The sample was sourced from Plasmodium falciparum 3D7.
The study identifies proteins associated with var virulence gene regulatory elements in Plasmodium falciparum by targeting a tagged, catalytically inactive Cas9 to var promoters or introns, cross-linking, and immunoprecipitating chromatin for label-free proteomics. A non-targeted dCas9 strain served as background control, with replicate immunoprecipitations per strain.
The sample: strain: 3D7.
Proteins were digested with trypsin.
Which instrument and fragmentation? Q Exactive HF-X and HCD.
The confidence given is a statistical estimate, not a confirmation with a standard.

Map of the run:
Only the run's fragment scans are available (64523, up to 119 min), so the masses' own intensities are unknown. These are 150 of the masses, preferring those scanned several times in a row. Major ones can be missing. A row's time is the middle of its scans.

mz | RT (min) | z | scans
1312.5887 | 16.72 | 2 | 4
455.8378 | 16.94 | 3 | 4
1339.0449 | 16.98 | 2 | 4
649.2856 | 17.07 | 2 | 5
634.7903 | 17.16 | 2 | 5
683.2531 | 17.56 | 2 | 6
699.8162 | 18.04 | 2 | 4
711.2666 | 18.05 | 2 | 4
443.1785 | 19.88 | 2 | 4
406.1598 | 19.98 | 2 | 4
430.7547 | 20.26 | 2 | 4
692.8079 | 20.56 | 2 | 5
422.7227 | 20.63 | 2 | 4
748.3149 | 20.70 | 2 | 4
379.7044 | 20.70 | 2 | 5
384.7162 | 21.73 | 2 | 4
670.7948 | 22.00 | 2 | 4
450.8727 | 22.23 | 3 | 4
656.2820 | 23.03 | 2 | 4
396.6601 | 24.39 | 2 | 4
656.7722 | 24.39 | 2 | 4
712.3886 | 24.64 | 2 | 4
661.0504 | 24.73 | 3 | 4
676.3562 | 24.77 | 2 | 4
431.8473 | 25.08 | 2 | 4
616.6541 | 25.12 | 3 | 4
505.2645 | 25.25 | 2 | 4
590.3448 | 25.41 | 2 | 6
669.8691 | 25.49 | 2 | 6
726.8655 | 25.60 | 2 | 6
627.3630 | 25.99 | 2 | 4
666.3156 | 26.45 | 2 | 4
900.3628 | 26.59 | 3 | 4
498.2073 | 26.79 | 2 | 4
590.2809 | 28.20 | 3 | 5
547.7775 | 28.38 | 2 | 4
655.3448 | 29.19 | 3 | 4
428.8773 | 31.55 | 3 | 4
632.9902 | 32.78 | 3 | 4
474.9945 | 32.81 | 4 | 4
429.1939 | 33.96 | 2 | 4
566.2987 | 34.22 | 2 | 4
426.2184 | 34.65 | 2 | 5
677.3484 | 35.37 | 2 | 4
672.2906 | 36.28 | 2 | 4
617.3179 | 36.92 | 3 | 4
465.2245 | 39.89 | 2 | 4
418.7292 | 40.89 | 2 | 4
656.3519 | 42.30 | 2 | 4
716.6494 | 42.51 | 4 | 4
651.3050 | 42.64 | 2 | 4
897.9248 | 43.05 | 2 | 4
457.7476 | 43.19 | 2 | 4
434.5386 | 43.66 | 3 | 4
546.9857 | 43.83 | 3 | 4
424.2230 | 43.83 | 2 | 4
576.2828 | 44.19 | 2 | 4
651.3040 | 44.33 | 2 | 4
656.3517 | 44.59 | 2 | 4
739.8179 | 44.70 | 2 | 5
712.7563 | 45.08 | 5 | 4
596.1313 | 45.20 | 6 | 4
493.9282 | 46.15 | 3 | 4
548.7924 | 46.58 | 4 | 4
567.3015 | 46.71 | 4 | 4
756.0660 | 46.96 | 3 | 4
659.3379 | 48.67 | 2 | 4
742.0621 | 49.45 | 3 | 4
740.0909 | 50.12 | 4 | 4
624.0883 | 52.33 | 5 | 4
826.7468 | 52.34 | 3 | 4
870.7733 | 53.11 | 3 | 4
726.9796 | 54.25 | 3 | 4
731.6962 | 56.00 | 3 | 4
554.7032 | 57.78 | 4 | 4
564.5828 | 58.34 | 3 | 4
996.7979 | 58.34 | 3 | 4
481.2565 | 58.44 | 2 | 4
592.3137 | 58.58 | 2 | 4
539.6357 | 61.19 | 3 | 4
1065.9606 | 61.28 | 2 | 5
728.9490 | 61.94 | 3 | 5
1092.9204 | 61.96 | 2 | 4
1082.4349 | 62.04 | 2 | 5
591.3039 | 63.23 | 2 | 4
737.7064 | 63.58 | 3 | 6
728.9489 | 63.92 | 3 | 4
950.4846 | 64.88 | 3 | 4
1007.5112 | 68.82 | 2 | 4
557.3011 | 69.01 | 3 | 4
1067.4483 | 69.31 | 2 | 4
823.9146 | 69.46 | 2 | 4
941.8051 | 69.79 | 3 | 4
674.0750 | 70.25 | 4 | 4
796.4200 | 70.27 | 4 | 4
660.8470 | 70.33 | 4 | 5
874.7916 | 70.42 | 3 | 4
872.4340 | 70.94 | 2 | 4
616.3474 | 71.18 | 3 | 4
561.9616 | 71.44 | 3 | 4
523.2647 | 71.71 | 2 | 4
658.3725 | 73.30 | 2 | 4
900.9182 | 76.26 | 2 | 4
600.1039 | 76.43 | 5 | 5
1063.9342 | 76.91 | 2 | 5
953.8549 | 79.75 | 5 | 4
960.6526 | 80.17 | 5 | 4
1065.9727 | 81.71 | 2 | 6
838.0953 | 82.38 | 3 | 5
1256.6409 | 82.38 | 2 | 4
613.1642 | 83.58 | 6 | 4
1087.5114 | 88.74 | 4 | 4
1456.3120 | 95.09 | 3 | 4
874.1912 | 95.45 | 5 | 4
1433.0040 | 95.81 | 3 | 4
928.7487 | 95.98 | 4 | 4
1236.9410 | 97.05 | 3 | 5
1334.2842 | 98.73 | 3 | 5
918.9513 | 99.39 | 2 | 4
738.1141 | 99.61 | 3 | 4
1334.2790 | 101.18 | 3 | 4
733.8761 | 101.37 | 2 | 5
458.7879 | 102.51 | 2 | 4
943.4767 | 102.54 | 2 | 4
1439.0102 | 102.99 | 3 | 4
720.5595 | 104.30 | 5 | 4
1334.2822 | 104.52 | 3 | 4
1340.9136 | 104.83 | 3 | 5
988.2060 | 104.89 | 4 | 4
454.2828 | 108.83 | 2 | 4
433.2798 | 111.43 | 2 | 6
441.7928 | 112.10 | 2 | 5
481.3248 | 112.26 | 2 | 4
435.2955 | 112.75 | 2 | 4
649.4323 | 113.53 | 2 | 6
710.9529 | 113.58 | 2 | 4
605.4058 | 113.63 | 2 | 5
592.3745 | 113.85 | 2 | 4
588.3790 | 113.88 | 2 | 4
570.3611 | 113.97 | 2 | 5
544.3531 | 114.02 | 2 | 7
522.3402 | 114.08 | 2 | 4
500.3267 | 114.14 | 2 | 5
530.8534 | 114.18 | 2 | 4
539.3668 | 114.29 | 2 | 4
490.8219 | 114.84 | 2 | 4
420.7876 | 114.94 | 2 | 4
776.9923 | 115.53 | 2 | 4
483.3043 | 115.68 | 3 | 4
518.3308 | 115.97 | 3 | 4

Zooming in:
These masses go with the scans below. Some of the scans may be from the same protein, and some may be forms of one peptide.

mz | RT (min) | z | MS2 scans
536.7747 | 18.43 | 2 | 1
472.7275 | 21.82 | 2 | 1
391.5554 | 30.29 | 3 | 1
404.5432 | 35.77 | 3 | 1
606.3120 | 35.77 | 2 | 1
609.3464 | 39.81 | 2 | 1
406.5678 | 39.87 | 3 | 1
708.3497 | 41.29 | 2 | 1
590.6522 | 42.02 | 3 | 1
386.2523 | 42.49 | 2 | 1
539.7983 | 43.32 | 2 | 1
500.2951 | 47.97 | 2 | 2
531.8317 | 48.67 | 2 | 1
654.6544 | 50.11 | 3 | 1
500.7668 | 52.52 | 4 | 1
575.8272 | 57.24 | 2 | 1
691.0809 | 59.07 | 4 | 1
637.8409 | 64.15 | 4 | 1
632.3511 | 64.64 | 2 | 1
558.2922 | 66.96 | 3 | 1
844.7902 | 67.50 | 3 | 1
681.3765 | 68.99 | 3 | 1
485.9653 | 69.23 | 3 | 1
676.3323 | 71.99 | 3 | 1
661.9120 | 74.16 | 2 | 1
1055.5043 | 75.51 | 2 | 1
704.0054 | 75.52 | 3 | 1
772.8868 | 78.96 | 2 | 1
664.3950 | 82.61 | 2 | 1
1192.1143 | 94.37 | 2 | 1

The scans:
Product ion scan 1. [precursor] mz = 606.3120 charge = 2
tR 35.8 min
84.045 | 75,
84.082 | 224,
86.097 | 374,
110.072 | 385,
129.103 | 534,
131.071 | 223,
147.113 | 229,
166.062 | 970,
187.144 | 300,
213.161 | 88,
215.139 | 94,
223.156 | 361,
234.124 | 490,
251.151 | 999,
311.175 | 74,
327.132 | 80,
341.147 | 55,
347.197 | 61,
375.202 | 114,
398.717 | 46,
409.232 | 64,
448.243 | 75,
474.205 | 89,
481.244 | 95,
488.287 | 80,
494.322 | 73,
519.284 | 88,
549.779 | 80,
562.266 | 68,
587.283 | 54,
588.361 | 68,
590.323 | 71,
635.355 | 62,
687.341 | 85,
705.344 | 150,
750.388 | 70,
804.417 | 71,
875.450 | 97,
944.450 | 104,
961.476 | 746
Peak labels:
ion	m/z
b2	251.151
y8	961.476
y1-H2O	129.103
immonium H	110.072
immonium L/I	86.097
a2	223.156
y1	147.113
immonium K-NH3	84.082
y3	375.202
y8-NH3	944.450
y8++	481.244
int(PNDF)	474.205
int(PND)	327.132
y9++	549.779
y4	488.287
y6	750.388
y5	635.355
int(PNDFL)	587.283
Leading candidate: IHPNDFLNNK
Confidence: 0.99
Could also be: none

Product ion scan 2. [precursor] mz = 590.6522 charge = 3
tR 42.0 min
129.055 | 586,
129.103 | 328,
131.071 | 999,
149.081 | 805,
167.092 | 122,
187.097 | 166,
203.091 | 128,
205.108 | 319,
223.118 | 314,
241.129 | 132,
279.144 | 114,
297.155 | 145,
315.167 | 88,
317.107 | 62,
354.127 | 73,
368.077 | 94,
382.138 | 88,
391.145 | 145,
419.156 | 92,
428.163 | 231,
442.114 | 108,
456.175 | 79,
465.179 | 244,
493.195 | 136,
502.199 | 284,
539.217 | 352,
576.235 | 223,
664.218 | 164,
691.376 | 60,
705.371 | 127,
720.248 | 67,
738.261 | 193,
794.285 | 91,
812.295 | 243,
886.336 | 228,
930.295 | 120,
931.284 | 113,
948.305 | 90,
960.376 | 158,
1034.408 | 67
Peak labels:
ion	m/z
y1-H2O	129.103
y6	705.371
b7	691.376
Leading candidate: KTFSGIGFNLTEKEAK
Confidence: 0.60
Could also be: none

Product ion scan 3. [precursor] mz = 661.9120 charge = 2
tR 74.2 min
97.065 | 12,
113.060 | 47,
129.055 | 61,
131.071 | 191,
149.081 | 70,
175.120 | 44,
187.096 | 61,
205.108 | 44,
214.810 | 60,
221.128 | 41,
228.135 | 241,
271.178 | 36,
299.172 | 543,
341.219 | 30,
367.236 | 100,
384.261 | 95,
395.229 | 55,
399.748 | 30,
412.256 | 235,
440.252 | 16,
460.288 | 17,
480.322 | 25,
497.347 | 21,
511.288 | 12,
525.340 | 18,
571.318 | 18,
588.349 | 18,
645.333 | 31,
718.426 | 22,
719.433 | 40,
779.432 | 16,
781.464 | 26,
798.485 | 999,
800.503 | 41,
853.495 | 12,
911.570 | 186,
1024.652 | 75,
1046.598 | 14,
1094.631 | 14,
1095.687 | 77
Peak labels:
ion	m/z
y7	798.485
b3	299.172
b2	228.135
b4	412.256
y8	911.570
a4	384.261
y10	1095.687
y9	1024.652
b4-NH3	395.229
y1	175.120
a3	271.178
y7++	399.748
y7-NH3	781.464
a5	497.347
y5-NH3	571.318
b5	525.340
y5	588.349
y4	460.288
int(PLQT)	440.252
int(PLQTA)	511.288
Leading candidate: LNALIPLQTALR
Confidence: 0.99
Could also be: none

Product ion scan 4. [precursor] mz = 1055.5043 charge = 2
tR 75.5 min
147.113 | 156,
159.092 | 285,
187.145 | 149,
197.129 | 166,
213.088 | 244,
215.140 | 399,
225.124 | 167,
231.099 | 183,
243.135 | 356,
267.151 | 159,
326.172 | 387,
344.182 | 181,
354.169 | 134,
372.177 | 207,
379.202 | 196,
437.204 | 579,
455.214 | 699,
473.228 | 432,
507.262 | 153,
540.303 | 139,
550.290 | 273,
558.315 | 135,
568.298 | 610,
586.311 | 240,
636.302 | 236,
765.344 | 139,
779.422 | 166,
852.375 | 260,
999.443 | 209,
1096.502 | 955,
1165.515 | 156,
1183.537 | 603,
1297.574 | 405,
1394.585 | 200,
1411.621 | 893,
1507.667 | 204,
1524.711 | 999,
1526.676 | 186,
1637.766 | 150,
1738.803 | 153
Peak labels:
ion	m/z
y13	1524.711
y9	1096.502
y12	1411.621
b4-H2O	455.214
b5-H2O	568.298
y10	1183.537
b4	473.228
y11	1297.574
a2	215.140
b2	243.135
y7	852.375
int(ET-H2O)	213.088
b5	586.311
y5	636.302
y8	999.443
b3	372.177
y13-NH3	1507.667
y12-NH3	1394.585
y3	379.202
int(ET)	231.099
a3	344.182
b2-H2O	225.124
y10-H2O	1165.515
y1	147.113
y4	507.262
y14	1637.766
y6	765.344
a5	558.315
b3-H2O	354.169
Leading candidate: ELETILNNSPFSEEQTMK
Confidence: 0.99
Could also be: none

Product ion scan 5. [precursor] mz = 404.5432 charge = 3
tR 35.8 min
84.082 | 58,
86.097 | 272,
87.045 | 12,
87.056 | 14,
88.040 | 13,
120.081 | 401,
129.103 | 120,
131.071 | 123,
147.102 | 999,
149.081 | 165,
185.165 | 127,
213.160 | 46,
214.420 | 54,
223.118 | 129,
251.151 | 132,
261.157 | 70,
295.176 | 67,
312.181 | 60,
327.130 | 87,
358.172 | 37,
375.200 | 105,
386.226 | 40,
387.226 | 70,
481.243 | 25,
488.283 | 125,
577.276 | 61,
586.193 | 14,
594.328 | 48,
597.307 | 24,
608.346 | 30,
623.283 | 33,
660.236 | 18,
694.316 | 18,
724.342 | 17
The same neutral mass as scan 1, at another charge and at about the same time. The peaks in common include that scan's b2, y3, y4 and y8++.
Peak labels:
ion	m/z
immonium F	120.081
immonium L/I	86.097
b2	251.151
y4	488.283
y1-H2O	129.103
y3	375.200
int(PND)	327.130
y2	261.157
b5	577.276
immonium K-NH3	84.082
y3-NH3	358.172
y8++	481.243
b6	724.342
immonium N	87.056
immonium D	88.040
Leading candidate: IHPNDFLNNK
Confidence: 0.99
Could also be: none

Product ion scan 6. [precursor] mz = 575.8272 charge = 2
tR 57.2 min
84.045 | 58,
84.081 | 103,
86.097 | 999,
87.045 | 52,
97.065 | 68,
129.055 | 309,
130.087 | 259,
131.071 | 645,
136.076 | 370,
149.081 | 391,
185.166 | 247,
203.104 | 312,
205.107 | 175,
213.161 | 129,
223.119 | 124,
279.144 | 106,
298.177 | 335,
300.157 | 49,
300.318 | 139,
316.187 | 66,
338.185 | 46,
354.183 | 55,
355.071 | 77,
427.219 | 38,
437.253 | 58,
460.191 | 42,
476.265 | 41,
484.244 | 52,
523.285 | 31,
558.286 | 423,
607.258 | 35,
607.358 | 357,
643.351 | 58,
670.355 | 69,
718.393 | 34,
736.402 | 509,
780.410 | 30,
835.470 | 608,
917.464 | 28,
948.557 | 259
Peak labels:
ion	m/z
immonium L/I	86.097
y7	835.470
y6	736.402
immonium Y	136.076
y5	607.358
b3-H2O	298.177
b2	203.104
y8	948.557
int(IV-CO)	185.166
int(IV)	213.161
b3	316.187
immonium E-H2O	84.045
y3	437.253
int(EGL)	300.157
y2	338.185
y6-H2O	718.393
Leading candidate: TTIVEGLVYR
Confidence: 0.99
Could also be: none

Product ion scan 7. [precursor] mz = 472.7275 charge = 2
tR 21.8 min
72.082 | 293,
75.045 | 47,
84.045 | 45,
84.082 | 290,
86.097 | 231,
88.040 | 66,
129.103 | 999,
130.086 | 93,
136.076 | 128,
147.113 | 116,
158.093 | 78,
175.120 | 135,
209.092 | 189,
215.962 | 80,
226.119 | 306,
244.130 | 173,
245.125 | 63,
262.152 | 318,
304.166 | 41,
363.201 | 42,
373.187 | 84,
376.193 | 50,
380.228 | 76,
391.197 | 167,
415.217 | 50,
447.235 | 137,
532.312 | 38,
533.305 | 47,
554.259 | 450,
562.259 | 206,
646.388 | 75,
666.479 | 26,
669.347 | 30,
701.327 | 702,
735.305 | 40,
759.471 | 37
Peak labels:
ion	m/z
y5	701.327
b4	554.259
y2	262.152
b2-H2O	226.119
immonium K-NH3	84.082
b2	244.130
b3	391.197
y1	175.120
immonium Y	136.076
b3-H2O	373.187
y1-NH3	158.093
a1	88.040
y2-NH3	245.125
y6++	415.217
immonium E-H2O	84.045
a3	363.201
Leading candidate: DKFYESR
Confidence: 0.99
Could also be: none

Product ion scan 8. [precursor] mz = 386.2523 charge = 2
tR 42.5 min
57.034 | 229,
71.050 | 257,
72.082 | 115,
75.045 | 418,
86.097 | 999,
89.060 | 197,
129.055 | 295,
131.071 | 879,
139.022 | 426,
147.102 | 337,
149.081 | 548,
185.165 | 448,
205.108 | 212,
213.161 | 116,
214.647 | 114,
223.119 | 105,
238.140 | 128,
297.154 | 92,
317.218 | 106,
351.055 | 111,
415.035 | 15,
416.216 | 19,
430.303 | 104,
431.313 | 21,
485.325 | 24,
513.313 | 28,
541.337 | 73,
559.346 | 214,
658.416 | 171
Peak labels:
ion	m/z
immonium L/I	86.097
a2	185.165
y5	559.346
y6	658.416
b2	213.161
immonium V	72.082
y3	317.218
y4	430.303
y5-H2O	541.337
Leading candidate: IVEIGLK
Confidence: 0.80
Could also be: none

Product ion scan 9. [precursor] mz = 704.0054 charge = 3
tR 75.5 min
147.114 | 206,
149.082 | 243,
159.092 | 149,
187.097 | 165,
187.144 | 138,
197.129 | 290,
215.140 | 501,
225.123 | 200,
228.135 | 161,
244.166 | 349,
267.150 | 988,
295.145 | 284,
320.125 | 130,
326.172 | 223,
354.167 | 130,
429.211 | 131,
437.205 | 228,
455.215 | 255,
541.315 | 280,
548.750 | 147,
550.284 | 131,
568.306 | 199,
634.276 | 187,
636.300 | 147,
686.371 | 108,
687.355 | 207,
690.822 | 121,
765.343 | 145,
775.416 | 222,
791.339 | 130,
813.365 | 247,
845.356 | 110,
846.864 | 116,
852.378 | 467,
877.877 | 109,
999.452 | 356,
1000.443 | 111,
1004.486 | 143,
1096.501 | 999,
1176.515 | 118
The same neutral mass as scan 4, in a different charge state and at about the same time. Recurring here: scan 4's y1, y5, y6, y7, y8 and y9.
Peak labels:
ion	m/z
y9	1096.501
a2	215.140
y7	852.378
y8	999.452
b4-H2O	455.215
y1	147.114
b2-H2O	225.123
b5-H2O	568.306
y9++	548.750
y5	636.300
y6	765.343
int(LNNS)	429.211
b3-H2O	354.167
Leading candidate: ELETILNNSPFSEEQTMK
Confidence: 0.90
Could also be: none

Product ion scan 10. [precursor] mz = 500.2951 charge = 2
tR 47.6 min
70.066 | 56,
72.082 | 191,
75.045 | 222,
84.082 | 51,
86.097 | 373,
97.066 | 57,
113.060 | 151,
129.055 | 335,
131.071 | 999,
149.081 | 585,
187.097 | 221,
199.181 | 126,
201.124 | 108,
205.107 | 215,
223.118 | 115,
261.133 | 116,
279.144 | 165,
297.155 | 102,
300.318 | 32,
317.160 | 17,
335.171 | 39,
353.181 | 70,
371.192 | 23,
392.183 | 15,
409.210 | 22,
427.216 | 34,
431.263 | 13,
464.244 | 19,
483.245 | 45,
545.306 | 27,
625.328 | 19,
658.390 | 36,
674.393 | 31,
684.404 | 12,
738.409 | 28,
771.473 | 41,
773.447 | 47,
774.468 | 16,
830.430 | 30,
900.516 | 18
Peak labels:
ion	m/z
immonium L/I	86.097
immonium V	72.082
a2	201.124
immonium K-NH3	84.082
y7	771.473
y6	658.390
y5	545.306
y8	900.516
y4	431.263
Leading candidate: VEILNNLGK
Confidence: 0.99
Could also be: none

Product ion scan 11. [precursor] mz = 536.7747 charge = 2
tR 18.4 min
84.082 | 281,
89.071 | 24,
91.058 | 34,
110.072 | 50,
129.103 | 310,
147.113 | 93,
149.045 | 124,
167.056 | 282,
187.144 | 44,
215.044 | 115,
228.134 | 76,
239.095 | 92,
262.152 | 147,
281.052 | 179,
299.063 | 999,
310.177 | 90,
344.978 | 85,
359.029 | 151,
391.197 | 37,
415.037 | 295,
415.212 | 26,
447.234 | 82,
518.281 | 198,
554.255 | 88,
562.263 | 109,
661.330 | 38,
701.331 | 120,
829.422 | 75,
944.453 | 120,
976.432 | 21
Compared with scan 7, the neutral mass is about 128.09 Da heavier. Shared peaks include that scan's y2, y5 and y6++.
Peak labels:
ion	m/z
immonium K-NH3	84.082
y2	262.152
y7	944.453
y5	701.331
y4	554.255
y6	829.422
y3	391.197
y6++	415.212
Leading candidate: KDKFYESR
Confidence: 0.90
Could also be: none

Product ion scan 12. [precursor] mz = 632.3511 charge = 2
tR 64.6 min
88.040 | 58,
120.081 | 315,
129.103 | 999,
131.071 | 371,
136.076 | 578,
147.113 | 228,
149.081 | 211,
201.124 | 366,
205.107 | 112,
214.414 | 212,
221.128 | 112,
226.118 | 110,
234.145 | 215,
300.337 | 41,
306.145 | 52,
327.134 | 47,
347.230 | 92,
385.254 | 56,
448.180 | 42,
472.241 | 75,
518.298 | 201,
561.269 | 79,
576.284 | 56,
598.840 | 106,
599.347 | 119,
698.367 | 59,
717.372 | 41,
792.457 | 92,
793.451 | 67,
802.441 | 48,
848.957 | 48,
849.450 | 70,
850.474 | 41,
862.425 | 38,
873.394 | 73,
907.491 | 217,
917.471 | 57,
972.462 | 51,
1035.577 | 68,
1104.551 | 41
Peak labels:
ion	m/z
y1-H2O	129.103
a2	201.124
immonium F	120.081
y1	147.113
y8	907.491
y2	234.145
y9++	518.298
y7	792.457
y3	347.230
b4	472.241
y9	1035.577
a1	88.040
b8	917.471
int(DFAN)	448.180
Leading candidate: DIKDFANIISK
Confidence: 0.99
Could also be: none

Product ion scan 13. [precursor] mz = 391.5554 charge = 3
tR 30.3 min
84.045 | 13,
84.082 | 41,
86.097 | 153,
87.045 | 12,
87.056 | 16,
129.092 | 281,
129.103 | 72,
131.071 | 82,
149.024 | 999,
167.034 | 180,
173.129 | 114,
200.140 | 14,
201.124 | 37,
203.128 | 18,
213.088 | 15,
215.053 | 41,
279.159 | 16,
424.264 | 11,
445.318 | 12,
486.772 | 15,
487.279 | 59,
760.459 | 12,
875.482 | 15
Peak labels:
ion	m/z
immonium L/I	86.097
a2	173.129
y1-H2O	129.103
immonium K-NH3	84.082
b2	201.124
y8	875.482
y9++	486.772
immonium E-H2O	84.045
y4	445.318
y7	760.459
Leading candidate: ISPDSVEGIKK
Confidence: 0.90
Could also be: none

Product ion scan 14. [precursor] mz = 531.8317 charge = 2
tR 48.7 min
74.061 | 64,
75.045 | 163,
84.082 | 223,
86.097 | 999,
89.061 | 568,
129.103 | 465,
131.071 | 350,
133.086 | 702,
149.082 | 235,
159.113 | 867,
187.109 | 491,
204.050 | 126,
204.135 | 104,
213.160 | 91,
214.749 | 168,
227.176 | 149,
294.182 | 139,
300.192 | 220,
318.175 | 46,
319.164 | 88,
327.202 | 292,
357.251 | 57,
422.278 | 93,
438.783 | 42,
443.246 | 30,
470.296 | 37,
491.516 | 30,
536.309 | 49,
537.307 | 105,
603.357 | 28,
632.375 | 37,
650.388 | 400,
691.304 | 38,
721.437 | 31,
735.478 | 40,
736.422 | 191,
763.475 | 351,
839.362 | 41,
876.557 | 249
Peak labels:
ion	m/z
immonium L/I	86.097
a2	159.113
b2	187.109
y1-H2O	129.103
y5	650.388
y6	763.475
y7	876.557
immonium K-NH3	84.082
b3	300.192
int(II)	227.176
y2	294.182
y4	537.307
y3	422.278
int(VI)	213.160
y7++	438.783
y5-H2O	632.375
int(ILDK)	470.296
Leading candidate: SVIILDKFK
Confidence: 0.99
Could also be: none

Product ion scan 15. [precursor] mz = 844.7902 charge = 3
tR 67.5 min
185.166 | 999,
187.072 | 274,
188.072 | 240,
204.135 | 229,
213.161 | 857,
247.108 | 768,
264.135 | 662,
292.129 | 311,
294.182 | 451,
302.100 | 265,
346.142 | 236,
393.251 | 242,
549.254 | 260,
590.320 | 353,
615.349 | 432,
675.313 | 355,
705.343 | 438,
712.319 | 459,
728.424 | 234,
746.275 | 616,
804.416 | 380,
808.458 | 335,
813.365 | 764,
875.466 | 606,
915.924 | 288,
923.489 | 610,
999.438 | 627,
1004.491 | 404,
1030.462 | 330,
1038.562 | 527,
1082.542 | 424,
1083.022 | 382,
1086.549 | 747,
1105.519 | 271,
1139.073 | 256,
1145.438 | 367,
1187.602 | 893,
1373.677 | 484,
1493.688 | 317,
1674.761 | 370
Peak labels:
ion	m/z
y7	615.349
b7	675.313
y8	728.424
y2	204.135
Leading candidate: AATGMKDPEKPIGTFLFLGPTGVGK
Confidence: 0.60
Could also be: none

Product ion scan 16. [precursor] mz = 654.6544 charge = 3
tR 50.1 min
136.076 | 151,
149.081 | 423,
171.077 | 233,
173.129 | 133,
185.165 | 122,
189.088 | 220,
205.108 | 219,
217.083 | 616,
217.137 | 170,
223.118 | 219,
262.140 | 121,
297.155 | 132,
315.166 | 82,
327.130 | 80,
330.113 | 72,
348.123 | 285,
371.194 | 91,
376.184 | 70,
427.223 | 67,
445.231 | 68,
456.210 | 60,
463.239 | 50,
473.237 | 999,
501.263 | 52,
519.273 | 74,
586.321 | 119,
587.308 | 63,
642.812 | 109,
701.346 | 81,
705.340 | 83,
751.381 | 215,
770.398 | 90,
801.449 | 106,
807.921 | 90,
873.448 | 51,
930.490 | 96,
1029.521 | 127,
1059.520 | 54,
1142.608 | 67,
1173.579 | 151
Peak labels:
ion	m/z
y4	473.237
b2	217.083
b3	348.123
a2	189.088
y13++	751.381
y10	1173.579
y2	262.140
y5	586.321
y11-NH3++	642.812
y7	801.449
y8	930.490
y14++	807.921
int(PND)	327.130
b3-H2O	330.113
y3	376.184
y4-NH3	456.210
y15++	873.448
Leading candidate: TDMLSLQNEESKIPNDK
Confidence: 0.50
Could also be: TDMLSIQNEESKIPNDK 0.50
These differ only by I and L, which have the same mass.

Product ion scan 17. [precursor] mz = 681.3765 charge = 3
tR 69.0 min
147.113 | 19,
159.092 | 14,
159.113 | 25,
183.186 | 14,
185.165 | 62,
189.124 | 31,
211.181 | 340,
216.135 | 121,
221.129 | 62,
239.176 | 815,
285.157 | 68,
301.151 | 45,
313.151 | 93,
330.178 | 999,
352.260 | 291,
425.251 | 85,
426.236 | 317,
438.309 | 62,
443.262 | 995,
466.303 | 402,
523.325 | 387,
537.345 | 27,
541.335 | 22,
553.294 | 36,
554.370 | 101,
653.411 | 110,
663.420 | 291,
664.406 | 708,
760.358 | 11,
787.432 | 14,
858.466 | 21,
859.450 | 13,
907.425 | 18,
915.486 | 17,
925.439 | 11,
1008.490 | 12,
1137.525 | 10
Peak labels:
ion	m/z
a2	185.165
y9	858.466
y1	147.113
y18++	915.486
y8	787.432
Leading candidate: IVNSAEVKETLALAEAAANK
Confidence: 0.60
Could also be: none

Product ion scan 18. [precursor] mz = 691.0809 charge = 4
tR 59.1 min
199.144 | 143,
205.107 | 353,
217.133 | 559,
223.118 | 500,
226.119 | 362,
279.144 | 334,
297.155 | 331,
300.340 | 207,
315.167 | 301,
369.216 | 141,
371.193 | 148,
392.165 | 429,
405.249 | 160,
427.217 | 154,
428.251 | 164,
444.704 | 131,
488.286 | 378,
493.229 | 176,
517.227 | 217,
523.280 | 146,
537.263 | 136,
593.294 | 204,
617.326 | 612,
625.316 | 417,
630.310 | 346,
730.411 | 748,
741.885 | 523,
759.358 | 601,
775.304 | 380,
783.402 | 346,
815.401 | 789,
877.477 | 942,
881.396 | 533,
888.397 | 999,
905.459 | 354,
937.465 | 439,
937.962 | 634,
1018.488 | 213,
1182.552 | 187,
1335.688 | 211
Peak labels:
ion	m/z
b8	888.397
y7	877.477
y13++	815.401
y6	730.411
y15++ 13C	937.962
y5	617.326
b7	759.358
y12++	741.885
y15++	937.465
int(PFM(ox))	392.165
y15+++	625.316
y4	488.286
y15-CH4SO++	905.459
b6	630.310
y13-CH4SO++	783.402
int(GKE-H2O)	297.155
int(GKE)	315.167
y11	1335.688
b9++	493.229
b4	428.251
b8++	444.704
Leading candidate: IGKESDEEPFM(ox)FSENKFLENQVK
Confidence: 0.99
Could also be: none

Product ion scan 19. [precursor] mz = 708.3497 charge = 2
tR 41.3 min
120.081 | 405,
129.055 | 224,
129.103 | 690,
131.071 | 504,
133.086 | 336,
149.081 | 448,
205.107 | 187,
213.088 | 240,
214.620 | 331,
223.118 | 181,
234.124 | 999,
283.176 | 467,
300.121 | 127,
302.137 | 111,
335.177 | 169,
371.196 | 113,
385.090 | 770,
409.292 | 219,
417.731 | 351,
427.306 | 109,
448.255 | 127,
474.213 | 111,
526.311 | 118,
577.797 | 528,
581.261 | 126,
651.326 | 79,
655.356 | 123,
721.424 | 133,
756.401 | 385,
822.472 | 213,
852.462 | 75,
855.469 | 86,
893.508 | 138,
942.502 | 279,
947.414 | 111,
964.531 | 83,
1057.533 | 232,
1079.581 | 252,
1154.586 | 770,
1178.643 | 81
Peak labels:
ion	m/z
a2	234.124
y10	1154.586
y10++	577.797
immonium F	120.081
y6	756.401
y8	942.502
y9	1057.533
int(PDS)	300.121
y5	655.356
y4	526.311
int(DSV)	302.137
y7	855.469
y11++	651.326
Leading candidate: NFPDSVTETHLR
Confidence: 0.99
Could also be: none

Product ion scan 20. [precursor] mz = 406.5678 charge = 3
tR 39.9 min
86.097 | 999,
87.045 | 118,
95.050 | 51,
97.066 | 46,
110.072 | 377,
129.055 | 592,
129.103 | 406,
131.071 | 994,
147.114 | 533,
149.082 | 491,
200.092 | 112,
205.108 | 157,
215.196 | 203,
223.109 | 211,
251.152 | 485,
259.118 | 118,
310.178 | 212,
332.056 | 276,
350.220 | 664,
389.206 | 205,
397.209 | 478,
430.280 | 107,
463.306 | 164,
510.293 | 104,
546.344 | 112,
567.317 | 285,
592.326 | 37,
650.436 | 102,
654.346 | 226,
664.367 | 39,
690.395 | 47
Peak labels:
ion	m/z
immonium L/I	86.097
b3	350.220
y1	147.114
b2	251.152
y3	397.209
y1-H2O	129.103
immonium H	110.072
y5	567.317
y6	654.346
y2	310.178
b4	463.306
b5-H2O	546.344
y4	510.293
b7-H2O	690.395
Leading candidate: LHVITSGLSYK
Confidence: 0.99
Could also be: none

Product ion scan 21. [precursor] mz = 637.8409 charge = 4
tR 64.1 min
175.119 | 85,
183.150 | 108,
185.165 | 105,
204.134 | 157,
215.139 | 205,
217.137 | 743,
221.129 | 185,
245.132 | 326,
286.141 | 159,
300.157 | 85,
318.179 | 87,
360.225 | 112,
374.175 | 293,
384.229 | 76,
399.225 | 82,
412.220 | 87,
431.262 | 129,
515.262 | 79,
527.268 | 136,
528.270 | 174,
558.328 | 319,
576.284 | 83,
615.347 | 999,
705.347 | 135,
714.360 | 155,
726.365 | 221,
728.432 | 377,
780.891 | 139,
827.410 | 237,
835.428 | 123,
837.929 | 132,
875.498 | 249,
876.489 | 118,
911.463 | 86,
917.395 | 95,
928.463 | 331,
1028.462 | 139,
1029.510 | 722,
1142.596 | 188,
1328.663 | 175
Peak labels:
ion	m/z
y7	615.347
y8	728.432
y6	558.328
y9	875.498
y2	204.134
b10-NH3	1028.462
b15++	780.891
y4	360.225
b9	917.395
int(FLG)	318.179
int(PTGVG)	412.220
b6	576.284
Leading candidate: AATGM(ox)KDPEKPIGTFLFLGPTGVGK
Confidence: 0.90
Could also be: none

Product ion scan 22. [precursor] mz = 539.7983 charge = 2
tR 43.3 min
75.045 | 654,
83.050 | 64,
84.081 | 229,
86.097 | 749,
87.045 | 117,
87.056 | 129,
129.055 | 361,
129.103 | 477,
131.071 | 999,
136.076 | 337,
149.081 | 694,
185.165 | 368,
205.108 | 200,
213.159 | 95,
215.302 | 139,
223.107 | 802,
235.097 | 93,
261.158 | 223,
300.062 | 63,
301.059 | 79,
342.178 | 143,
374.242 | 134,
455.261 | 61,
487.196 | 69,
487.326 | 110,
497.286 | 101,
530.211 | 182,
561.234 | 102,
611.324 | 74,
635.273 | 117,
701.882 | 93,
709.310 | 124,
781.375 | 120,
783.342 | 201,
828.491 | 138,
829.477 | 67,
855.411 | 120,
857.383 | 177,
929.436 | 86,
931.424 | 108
Peak labels:
ion	m/z
a2	223.107
immonium L/I	86.097
y1-H2O	129.103
immonium Y	136.076
immonium K-NH3	84.081
y2	261.158
int(NNL)	342.178
y7	828.491
y3	374.242
immonium N	87.056
y4	487.326
int(NNLL)	455.261
Leading candidate: SYNNLLINK
Confidence: 0.99
Could also be: none

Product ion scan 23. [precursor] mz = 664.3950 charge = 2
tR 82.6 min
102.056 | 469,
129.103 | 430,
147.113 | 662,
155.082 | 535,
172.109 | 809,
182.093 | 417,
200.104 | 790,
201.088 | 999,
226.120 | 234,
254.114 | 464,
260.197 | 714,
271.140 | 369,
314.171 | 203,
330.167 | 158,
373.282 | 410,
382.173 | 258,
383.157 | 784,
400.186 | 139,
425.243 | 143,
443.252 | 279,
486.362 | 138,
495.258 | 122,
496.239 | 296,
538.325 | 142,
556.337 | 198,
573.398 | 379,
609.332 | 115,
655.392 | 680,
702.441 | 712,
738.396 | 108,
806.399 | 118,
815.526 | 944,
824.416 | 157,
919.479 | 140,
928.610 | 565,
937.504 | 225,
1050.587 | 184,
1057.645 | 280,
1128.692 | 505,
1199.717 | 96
Peak labels:
ion	m/z
int(AE)	201.088
y7	815.526
a2	172.109
b2	200.104
b4-NH3	383.157
y2	260.197
y6	702.441
prec-H2O++	655.392
y1	147.113
y8	928.610
y10	1128.692
immonium E	102.056
b3-NH3	254.114
y1-H2O	129.103
b2-H2O	182.093
y3	373.282
y5	573.398
b3	271.140
b5-NH3	496.239
y9	1057.645
int(LLES)	443.252
b4-H2O	382.173
b9-H2O	937.504
int(AEL)	314.171
y10-NH3++	556.337
b10-H2O	1050.587
int(LES)	330.167
b8-H2O	824.416
b4	400.186
y4	486.362
b5-H2O	495.258
b6-NH3	609.332
y11	1199.717
Leading candidate: QAAELLESIILK
Confidence: 0.99
Could also be: none

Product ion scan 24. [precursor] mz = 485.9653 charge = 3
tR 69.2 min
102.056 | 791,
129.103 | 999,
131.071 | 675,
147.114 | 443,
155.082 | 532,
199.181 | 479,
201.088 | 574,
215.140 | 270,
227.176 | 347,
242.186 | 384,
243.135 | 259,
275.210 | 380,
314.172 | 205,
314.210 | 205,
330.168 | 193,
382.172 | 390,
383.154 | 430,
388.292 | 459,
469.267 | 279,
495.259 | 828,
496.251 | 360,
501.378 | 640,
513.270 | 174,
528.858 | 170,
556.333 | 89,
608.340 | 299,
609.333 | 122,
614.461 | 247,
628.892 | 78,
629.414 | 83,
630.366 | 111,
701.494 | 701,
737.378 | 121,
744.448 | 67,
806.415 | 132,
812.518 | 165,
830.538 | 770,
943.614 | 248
Against scan 23, this peptide measures about 128.10 Da heavier. Shared peaks include scan 23's y1. Shifted by that mass: that scan's y2 to 388.292 (y3 here), y3 to 501.378 (y4 here), y4 to 614.461 (y5 here), y5 to 701.494 (y6 here), y6 to 830.538 (y7 here).
Peak labels:
ion	m/z
y1-H2O	129.103
b5-H2O	495.259
immonium E	102.056
y7	830.538
y6	701.494
y4	501.378
int(AE)	201.088
int(LL-CO)	199.181
y3	388.292
y1	147.114
b4-NH3	383.154
b4-H2O	382.172
int(LK)	242.186
y2	275.210
int(LL)	227.176
b6-H2O	608.340
int(EL-CO)	215.140
int(EL)	243.135
y8	943.614
y5	614.461
int(SII)	314.210
int(AEL)	314.172
int(LES)	330.168
b5	513.270
y9++	528.858
y7-H2O	812.518
b6-NH3	609.333
b7-H2O	737.378
y11++	628.892
Leading candidate: QAAELLESIILKK
Confidence: 0.99
Could also be: none

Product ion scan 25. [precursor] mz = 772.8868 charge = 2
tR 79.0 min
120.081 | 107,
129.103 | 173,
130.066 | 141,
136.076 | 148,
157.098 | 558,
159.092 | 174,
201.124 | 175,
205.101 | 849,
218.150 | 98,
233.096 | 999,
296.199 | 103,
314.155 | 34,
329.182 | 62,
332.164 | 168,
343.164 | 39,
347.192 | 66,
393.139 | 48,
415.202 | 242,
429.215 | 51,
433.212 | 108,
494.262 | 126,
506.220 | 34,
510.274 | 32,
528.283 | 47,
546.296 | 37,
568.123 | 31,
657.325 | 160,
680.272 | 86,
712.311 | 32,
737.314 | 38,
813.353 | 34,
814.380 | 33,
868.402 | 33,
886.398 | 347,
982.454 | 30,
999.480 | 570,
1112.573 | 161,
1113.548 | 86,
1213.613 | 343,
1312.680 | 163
Peak labels:
ion	m/z
b2	233.096
a2	205.101
y8	999.480
y7	886.398
y10	1213.613
b4-H2O	415.202
y2-NH3	201.124
y1-H2O	129.103
b3	332.164
y11	1312.680
y9	1112.573
y5	657.325
immonium Y	136.076
y4	494.262
b4	433.212
immonium F	120.081
y2	218.150
y3	347.192
y3-H2O	329.182
int(NDY)	393.139
b5-H2O	528.283
int(IND)	343.164
b5	546.296
b3-H2O	314.155
y8-NH3	982.454
Leading candidate: TMVTIINDYFEAK
Confidence: 0.99
Could also be: none

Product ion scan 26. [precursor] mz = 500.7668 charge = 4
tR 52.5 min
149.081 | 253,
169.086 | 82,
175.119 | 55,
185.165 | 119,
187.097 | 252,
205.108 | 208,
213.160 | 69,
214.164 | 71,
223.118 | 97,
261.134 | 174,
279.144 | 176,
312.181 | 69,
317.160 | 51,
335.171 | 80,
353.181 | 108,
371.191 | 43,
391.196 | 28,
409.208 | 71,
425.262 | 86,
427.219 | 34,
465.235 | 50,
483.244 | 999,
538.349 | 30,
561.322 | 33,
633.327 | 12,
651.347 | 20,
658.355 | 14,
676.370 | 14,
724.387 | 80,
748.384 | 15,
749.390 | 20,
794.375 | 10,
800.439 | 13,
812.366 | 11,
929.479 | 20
Peak labels:
ion	m/z
y3	425.262
y2	312.181
y1	175.119
y4	538.349
y7	929.479
y6	800.439
b7-H2O	812.366
Leading candidate: ENTLDKEIKEDFLIHR
Confidence: 0.90
Could also be: none

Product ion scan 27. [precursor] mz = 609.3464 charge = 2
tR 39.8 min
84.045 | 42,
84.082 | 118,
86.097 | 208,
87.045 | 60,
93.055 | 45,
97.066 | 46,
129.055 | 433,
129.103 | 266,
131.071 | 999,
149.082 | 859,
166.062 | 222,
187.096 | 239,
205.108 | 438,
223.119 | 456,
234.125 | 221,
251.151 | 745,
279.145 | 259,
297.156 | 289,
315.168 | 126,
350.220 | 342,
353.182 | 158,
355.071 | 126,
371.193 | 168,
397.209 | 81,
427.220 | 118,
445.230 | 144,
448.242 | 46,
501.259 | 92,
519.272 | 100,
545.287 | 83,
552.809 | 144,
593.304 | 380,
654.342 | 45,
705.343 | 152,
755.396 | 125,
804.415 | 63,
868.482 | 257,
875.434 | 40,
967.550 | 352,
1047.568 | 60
The same neutral mass as scan 20, at another charge and at about the same time. Shared peaks include that scan's b2, b3 and y3.
Peak labels:
ion	m/z
b2	251.151
y9	967.550
b3	350.220
y1-H2O	129.103
y8	868.482
immonium L/I	86.097
y10++	552.809
y7	755.396
immonium K-NH3	84.082
y3	397.209
Leading candidate: LHVITSGLSYK
Confidence: 0.99
Could also be: none

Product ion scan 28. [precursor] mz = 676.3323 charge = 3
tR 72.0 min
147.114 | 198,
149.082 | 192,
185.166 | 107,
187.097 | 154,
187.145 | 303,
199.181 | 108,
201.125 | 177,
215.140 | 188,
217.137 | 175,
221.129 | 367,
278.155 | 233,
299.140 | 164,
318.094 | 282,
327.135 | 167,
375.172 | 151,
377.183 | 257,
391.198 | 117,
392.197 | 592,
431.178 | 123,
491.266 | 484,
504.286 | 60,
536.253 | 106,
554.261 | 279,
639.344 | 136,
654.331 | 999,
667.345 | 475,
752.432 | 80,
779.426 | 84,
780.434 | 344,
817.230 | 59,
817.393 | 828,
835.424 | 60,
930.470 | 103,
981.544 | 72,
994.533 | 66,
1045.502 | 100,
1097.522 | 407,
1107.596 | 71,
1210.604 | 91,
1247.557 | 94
Peak labels:
ion	m/z
y5	654.331
y6	817.393
y3	392.197
y4	491.266
b5	667.345
b9	1097.522
b6	780.434
int(SDD)	318.094
b4	554.261
int(YVN)	377.183
y2	278.155
y1	147.114
int(IS)	201.125
int(YY)	327.135
int(YY-CO)	299.140
b3-H2O++	187.097
y3-NH3	375.172
int(ISDD)	431.178
b3	391.198
b4-H2O	536.253
y7	930.470
y8	1045.502
y10	1247.557
b10	1210.604
a6	752.432
Leading candidate: FDKYIISDDLYYVNMK
Confidence: 0.99
Could also be: none

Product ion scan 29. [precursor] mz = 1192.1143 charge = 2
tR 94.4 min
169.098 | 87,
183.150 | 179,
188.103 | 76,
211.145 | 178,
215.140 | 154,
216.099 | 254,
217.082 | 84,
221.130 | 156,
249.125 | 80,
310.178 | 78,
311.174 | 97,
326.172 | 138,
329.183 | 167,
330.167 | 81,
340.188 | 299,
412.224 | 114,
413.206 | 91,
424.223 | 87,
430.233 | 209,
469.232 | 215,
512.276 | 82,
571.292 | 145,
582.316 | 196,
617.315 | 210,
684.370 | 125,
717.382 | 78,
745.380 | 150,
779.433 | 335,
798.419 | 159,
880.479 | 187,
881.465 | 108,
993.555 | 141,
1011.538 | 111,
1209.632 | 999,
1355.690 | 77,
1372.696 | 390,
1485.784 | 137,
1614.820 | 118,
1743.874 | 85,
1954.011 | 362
Peak labels:
ion	m/z
y10	1209.632
b12	1372.696
y16	1954.011
int(PLE)	340.188
b2	216.099
int(PLEE)	469.232
b4	430.233
int(PLEEL)	582.316
int(PL-CO)	183.150
int(PL)	211.145
b3	329.183
y6	798.419
int(TL)	215.140
int(PLEELY)	745.380
y4	571.292
y12	1485.784
y5	684.370
y13	1614.820
b4-H2O	412.224
b9	1011.538
b3-H2O	311.174
b4-NH3	413.206
y3	424.223
y14	1743.874
y2	310.178
b12-NH3	1355.690
a2	188.103
Leading candidate: NTLTPLEELYPTNVNLFNYK
Confidence: 0.99
Could also be: none

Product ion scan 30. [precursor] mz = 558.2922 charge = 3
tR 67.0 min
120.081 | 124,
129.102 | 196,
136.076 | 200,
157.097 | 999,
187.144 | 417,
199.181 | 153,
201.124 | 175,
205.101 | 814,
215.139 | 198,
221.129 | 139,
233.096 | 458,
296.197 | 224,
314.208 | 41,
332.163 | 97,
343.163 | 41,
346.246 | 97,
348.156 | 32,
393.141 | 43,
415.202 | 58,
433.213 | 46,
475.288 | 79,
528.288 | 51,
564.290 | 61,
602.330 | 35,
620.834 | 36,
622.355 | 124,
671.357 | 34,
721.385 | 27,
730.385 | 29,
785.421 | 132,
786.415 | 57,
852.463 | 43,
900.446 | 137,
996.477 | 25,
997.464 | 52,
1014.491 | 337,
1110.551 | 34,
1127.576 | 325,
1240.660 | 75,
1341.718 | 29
Against scan 25, the neutral mass is about 128.10 Da heavier. The peaks in common include that scan's b2, b3 and b4. Moved by the same mass: that scan's y2 to 346.246 (y3 here), y3 to 475.288 (y4 here), y4 to 622.355 (y5 here), y5 to 785.421 (y6 here), y7 to 1014.491 (y8 here).
Peak labels:
ion	m/z
a2	205.101
b2	233.096
int(TI-CO)	187.144
y8	1014.491
y9	1127.576
int(VTI-H2O)	296.197
immonium Y	136.076
int(TI)	215.139
y1-H2O	129.102
int(VT)	201.124
y7	900.446
y6	785.421
y5	622.355
immonium F	120.081
b3	332.163
y3	346.246
y4	475.288
y10	1240.660
y9++	564.290
b4-H2O	415.202
y13++	786.415
y8-NH3	997.464
b5-H2O	528.288
b4	433.213
int(NDY)	393.141
int(IND)	343.163
int(VTI)	314.208
y10++	620.834
y9-NH3	1110.551
y11++	671.357
int(FEA)	348.156
y11	1341.718
y8-H2O	996.477
Leading candidate: TMVTIINDYFEAKK
Confidence: 0.99
Could also be: none

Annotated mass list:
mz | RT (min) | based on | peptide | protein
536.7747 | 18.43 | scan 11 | KDKFYESR | Single-strand telomeric DNA-binding protein GBP2, putative (Q8IJX3)
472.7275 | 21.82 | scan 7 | DKFYESR | Single-strand telomeric DNA-binding protein GBP2, putative (Q8IJX3)
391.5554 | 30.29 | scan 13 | ISPDSVEGIKK | Glideosome-associated connector (A0A5K1K8J3)
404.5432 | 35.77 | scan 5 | IHPNDFLNNK | RhopH2
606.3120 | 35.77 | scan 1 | IHPNDFLNNK | RhopH2
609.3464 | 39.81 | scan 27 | LHVITSGLSYK | Rhoptry-associated protein 1 (Q8ILZ1)
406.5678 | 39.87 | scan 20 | LHVITSGLSYK | Rhoptry-associated protein 1 (Q8ILZ1)
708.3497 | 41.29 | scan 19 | NFPDSVTETHLR | Polyadenylate-binding protein (Q8I5H4)
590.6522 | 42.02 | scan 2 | KTFSGIGFNLTEKEAK (uncertain) | Rhoptry-associated protein 1 (Q8ILZ1), if the peptide is right
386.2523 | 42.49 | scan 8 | IVEIGLK (uncertain) | Glideosome-associated connector (A0A5K1K8J3), if the peptide is right
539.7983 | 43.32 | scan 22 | SYNNLLINK | AAT1
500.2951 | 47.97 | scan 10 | VEILNNLGK | Glideosome-associated connector (A0A5K1K8J3)
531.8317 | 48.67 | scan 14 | SVIILDKFK | Glideosome-associated connector (A0A5K1K8J3)
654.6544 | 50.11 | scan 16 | TDMLSLQNEESKIPNDK (I or L uncertain) | Rhoptry-associated protein 1 (Q8ILZ1)
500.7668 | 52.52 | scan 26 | ENTLDKEIKEDFLIHR | Glideosome-associated connector (A0A5K1K8J3)
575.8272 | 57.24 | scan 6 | TTIVEGLVYR | Heat shock protein 101 (Q8IIJ8)
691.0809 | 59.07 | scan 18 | IGKESDEEPFM(ox)FSENKFLENQVK | Rhoptry-associated protein 1 (Q8ILZ1)
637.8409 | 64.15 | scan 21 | AATGM(ox)KDPEKPIGTFLFLGPTGVGK | Heat shock protein 101 (Q8IIJ8)
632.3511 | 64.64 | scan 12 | DIKDFANIISK | Glideosome-associated connector (A0A5K1K8J3)
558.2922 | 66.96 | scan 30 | TMVTIINDYFEAKK | Rhoptry-associated protein 1 (Q8ILZ1)
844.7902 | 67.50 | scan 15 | AATGMKDPEKPIGTFLFLGPTGVGK (uncertain) | Heat shock protein 101 (Q8IIJ8), if the peptide is right
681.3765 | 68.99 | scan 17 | IVNSAEVKETLALAEAAANK (uncertain) | Heat shock protein 101 (Q8IIJ8), if the peptide is right
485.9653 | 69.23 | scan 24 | QAAELLESIILKK | RhopH2
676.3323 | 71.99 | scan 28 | FDKYIISDDLYYVNMK | RhopH2
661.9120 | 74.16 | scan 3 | LNALIPLQTALR | Glideosome-associated connector (A0A5K1K8J3)
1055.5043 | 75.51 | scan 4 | ELETILNNSPFSEEQTMK | RhopH2
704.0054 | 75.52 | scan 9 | ELETILNNSPFSEEQTMK | RhopH2
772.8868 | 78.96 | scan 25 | TMVTIINDYFEAK | Rhoptry-associated protein 1 (Q8ILZ1)
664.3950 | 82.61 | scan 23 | QAAELLESIILK | RhopH2
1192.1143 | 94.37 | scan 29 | NTLTPLEELYPTNVNLFNYK | Rhoptry-associated protein 1 (Q8ILZ1)

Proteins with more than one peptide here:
- Scans 1, 4, 5, 9, 23, 24 and 28: 5 peptides of High molecular weight rhoptry protein 2 (RhopH2, C0H571). These scans cover residues 293-308, 953-965, 1010-1027 and 1159-1168 of its 1378 residues.
- Scans 3, 10, 12, 13, 14 and 26: 6 peptides of Glideosome-associated connector (PF3D7_1361800, A0A5K1K8J3). These scans cover residues 239-247, 787-809, 1540-1548, 1794-1804 and 1812-1827 of its 2605 residues. Scan 8 may belong here too.
- Scans 6 and 21: 2 peptides of Heat shock protein 101 (PF3D7_1116800, Q8IIJ8). These scans cover residues 242-251 and 620-644 of its 906 residues. Scans 15 and 17 may belong here too.
- Scans 7 and 11: 2 peptides of Single-strand telomeric DNA-binding protein GBP2, putative (PF3D7_1006800, Q8IJX3). These scans cover residues 105-112 of its 246 residues.
- Scans 16, 18, 20, 25, 27, 29 and 30: 6 peptides of Rhoptry-associated protein 1 (PF3D7_1410400, Q8ILZ1). These scans cover residues 200-219, 265-287, 530-540, 689-702 and 714-730 of its 782 residues. Scan 2 may belong here too.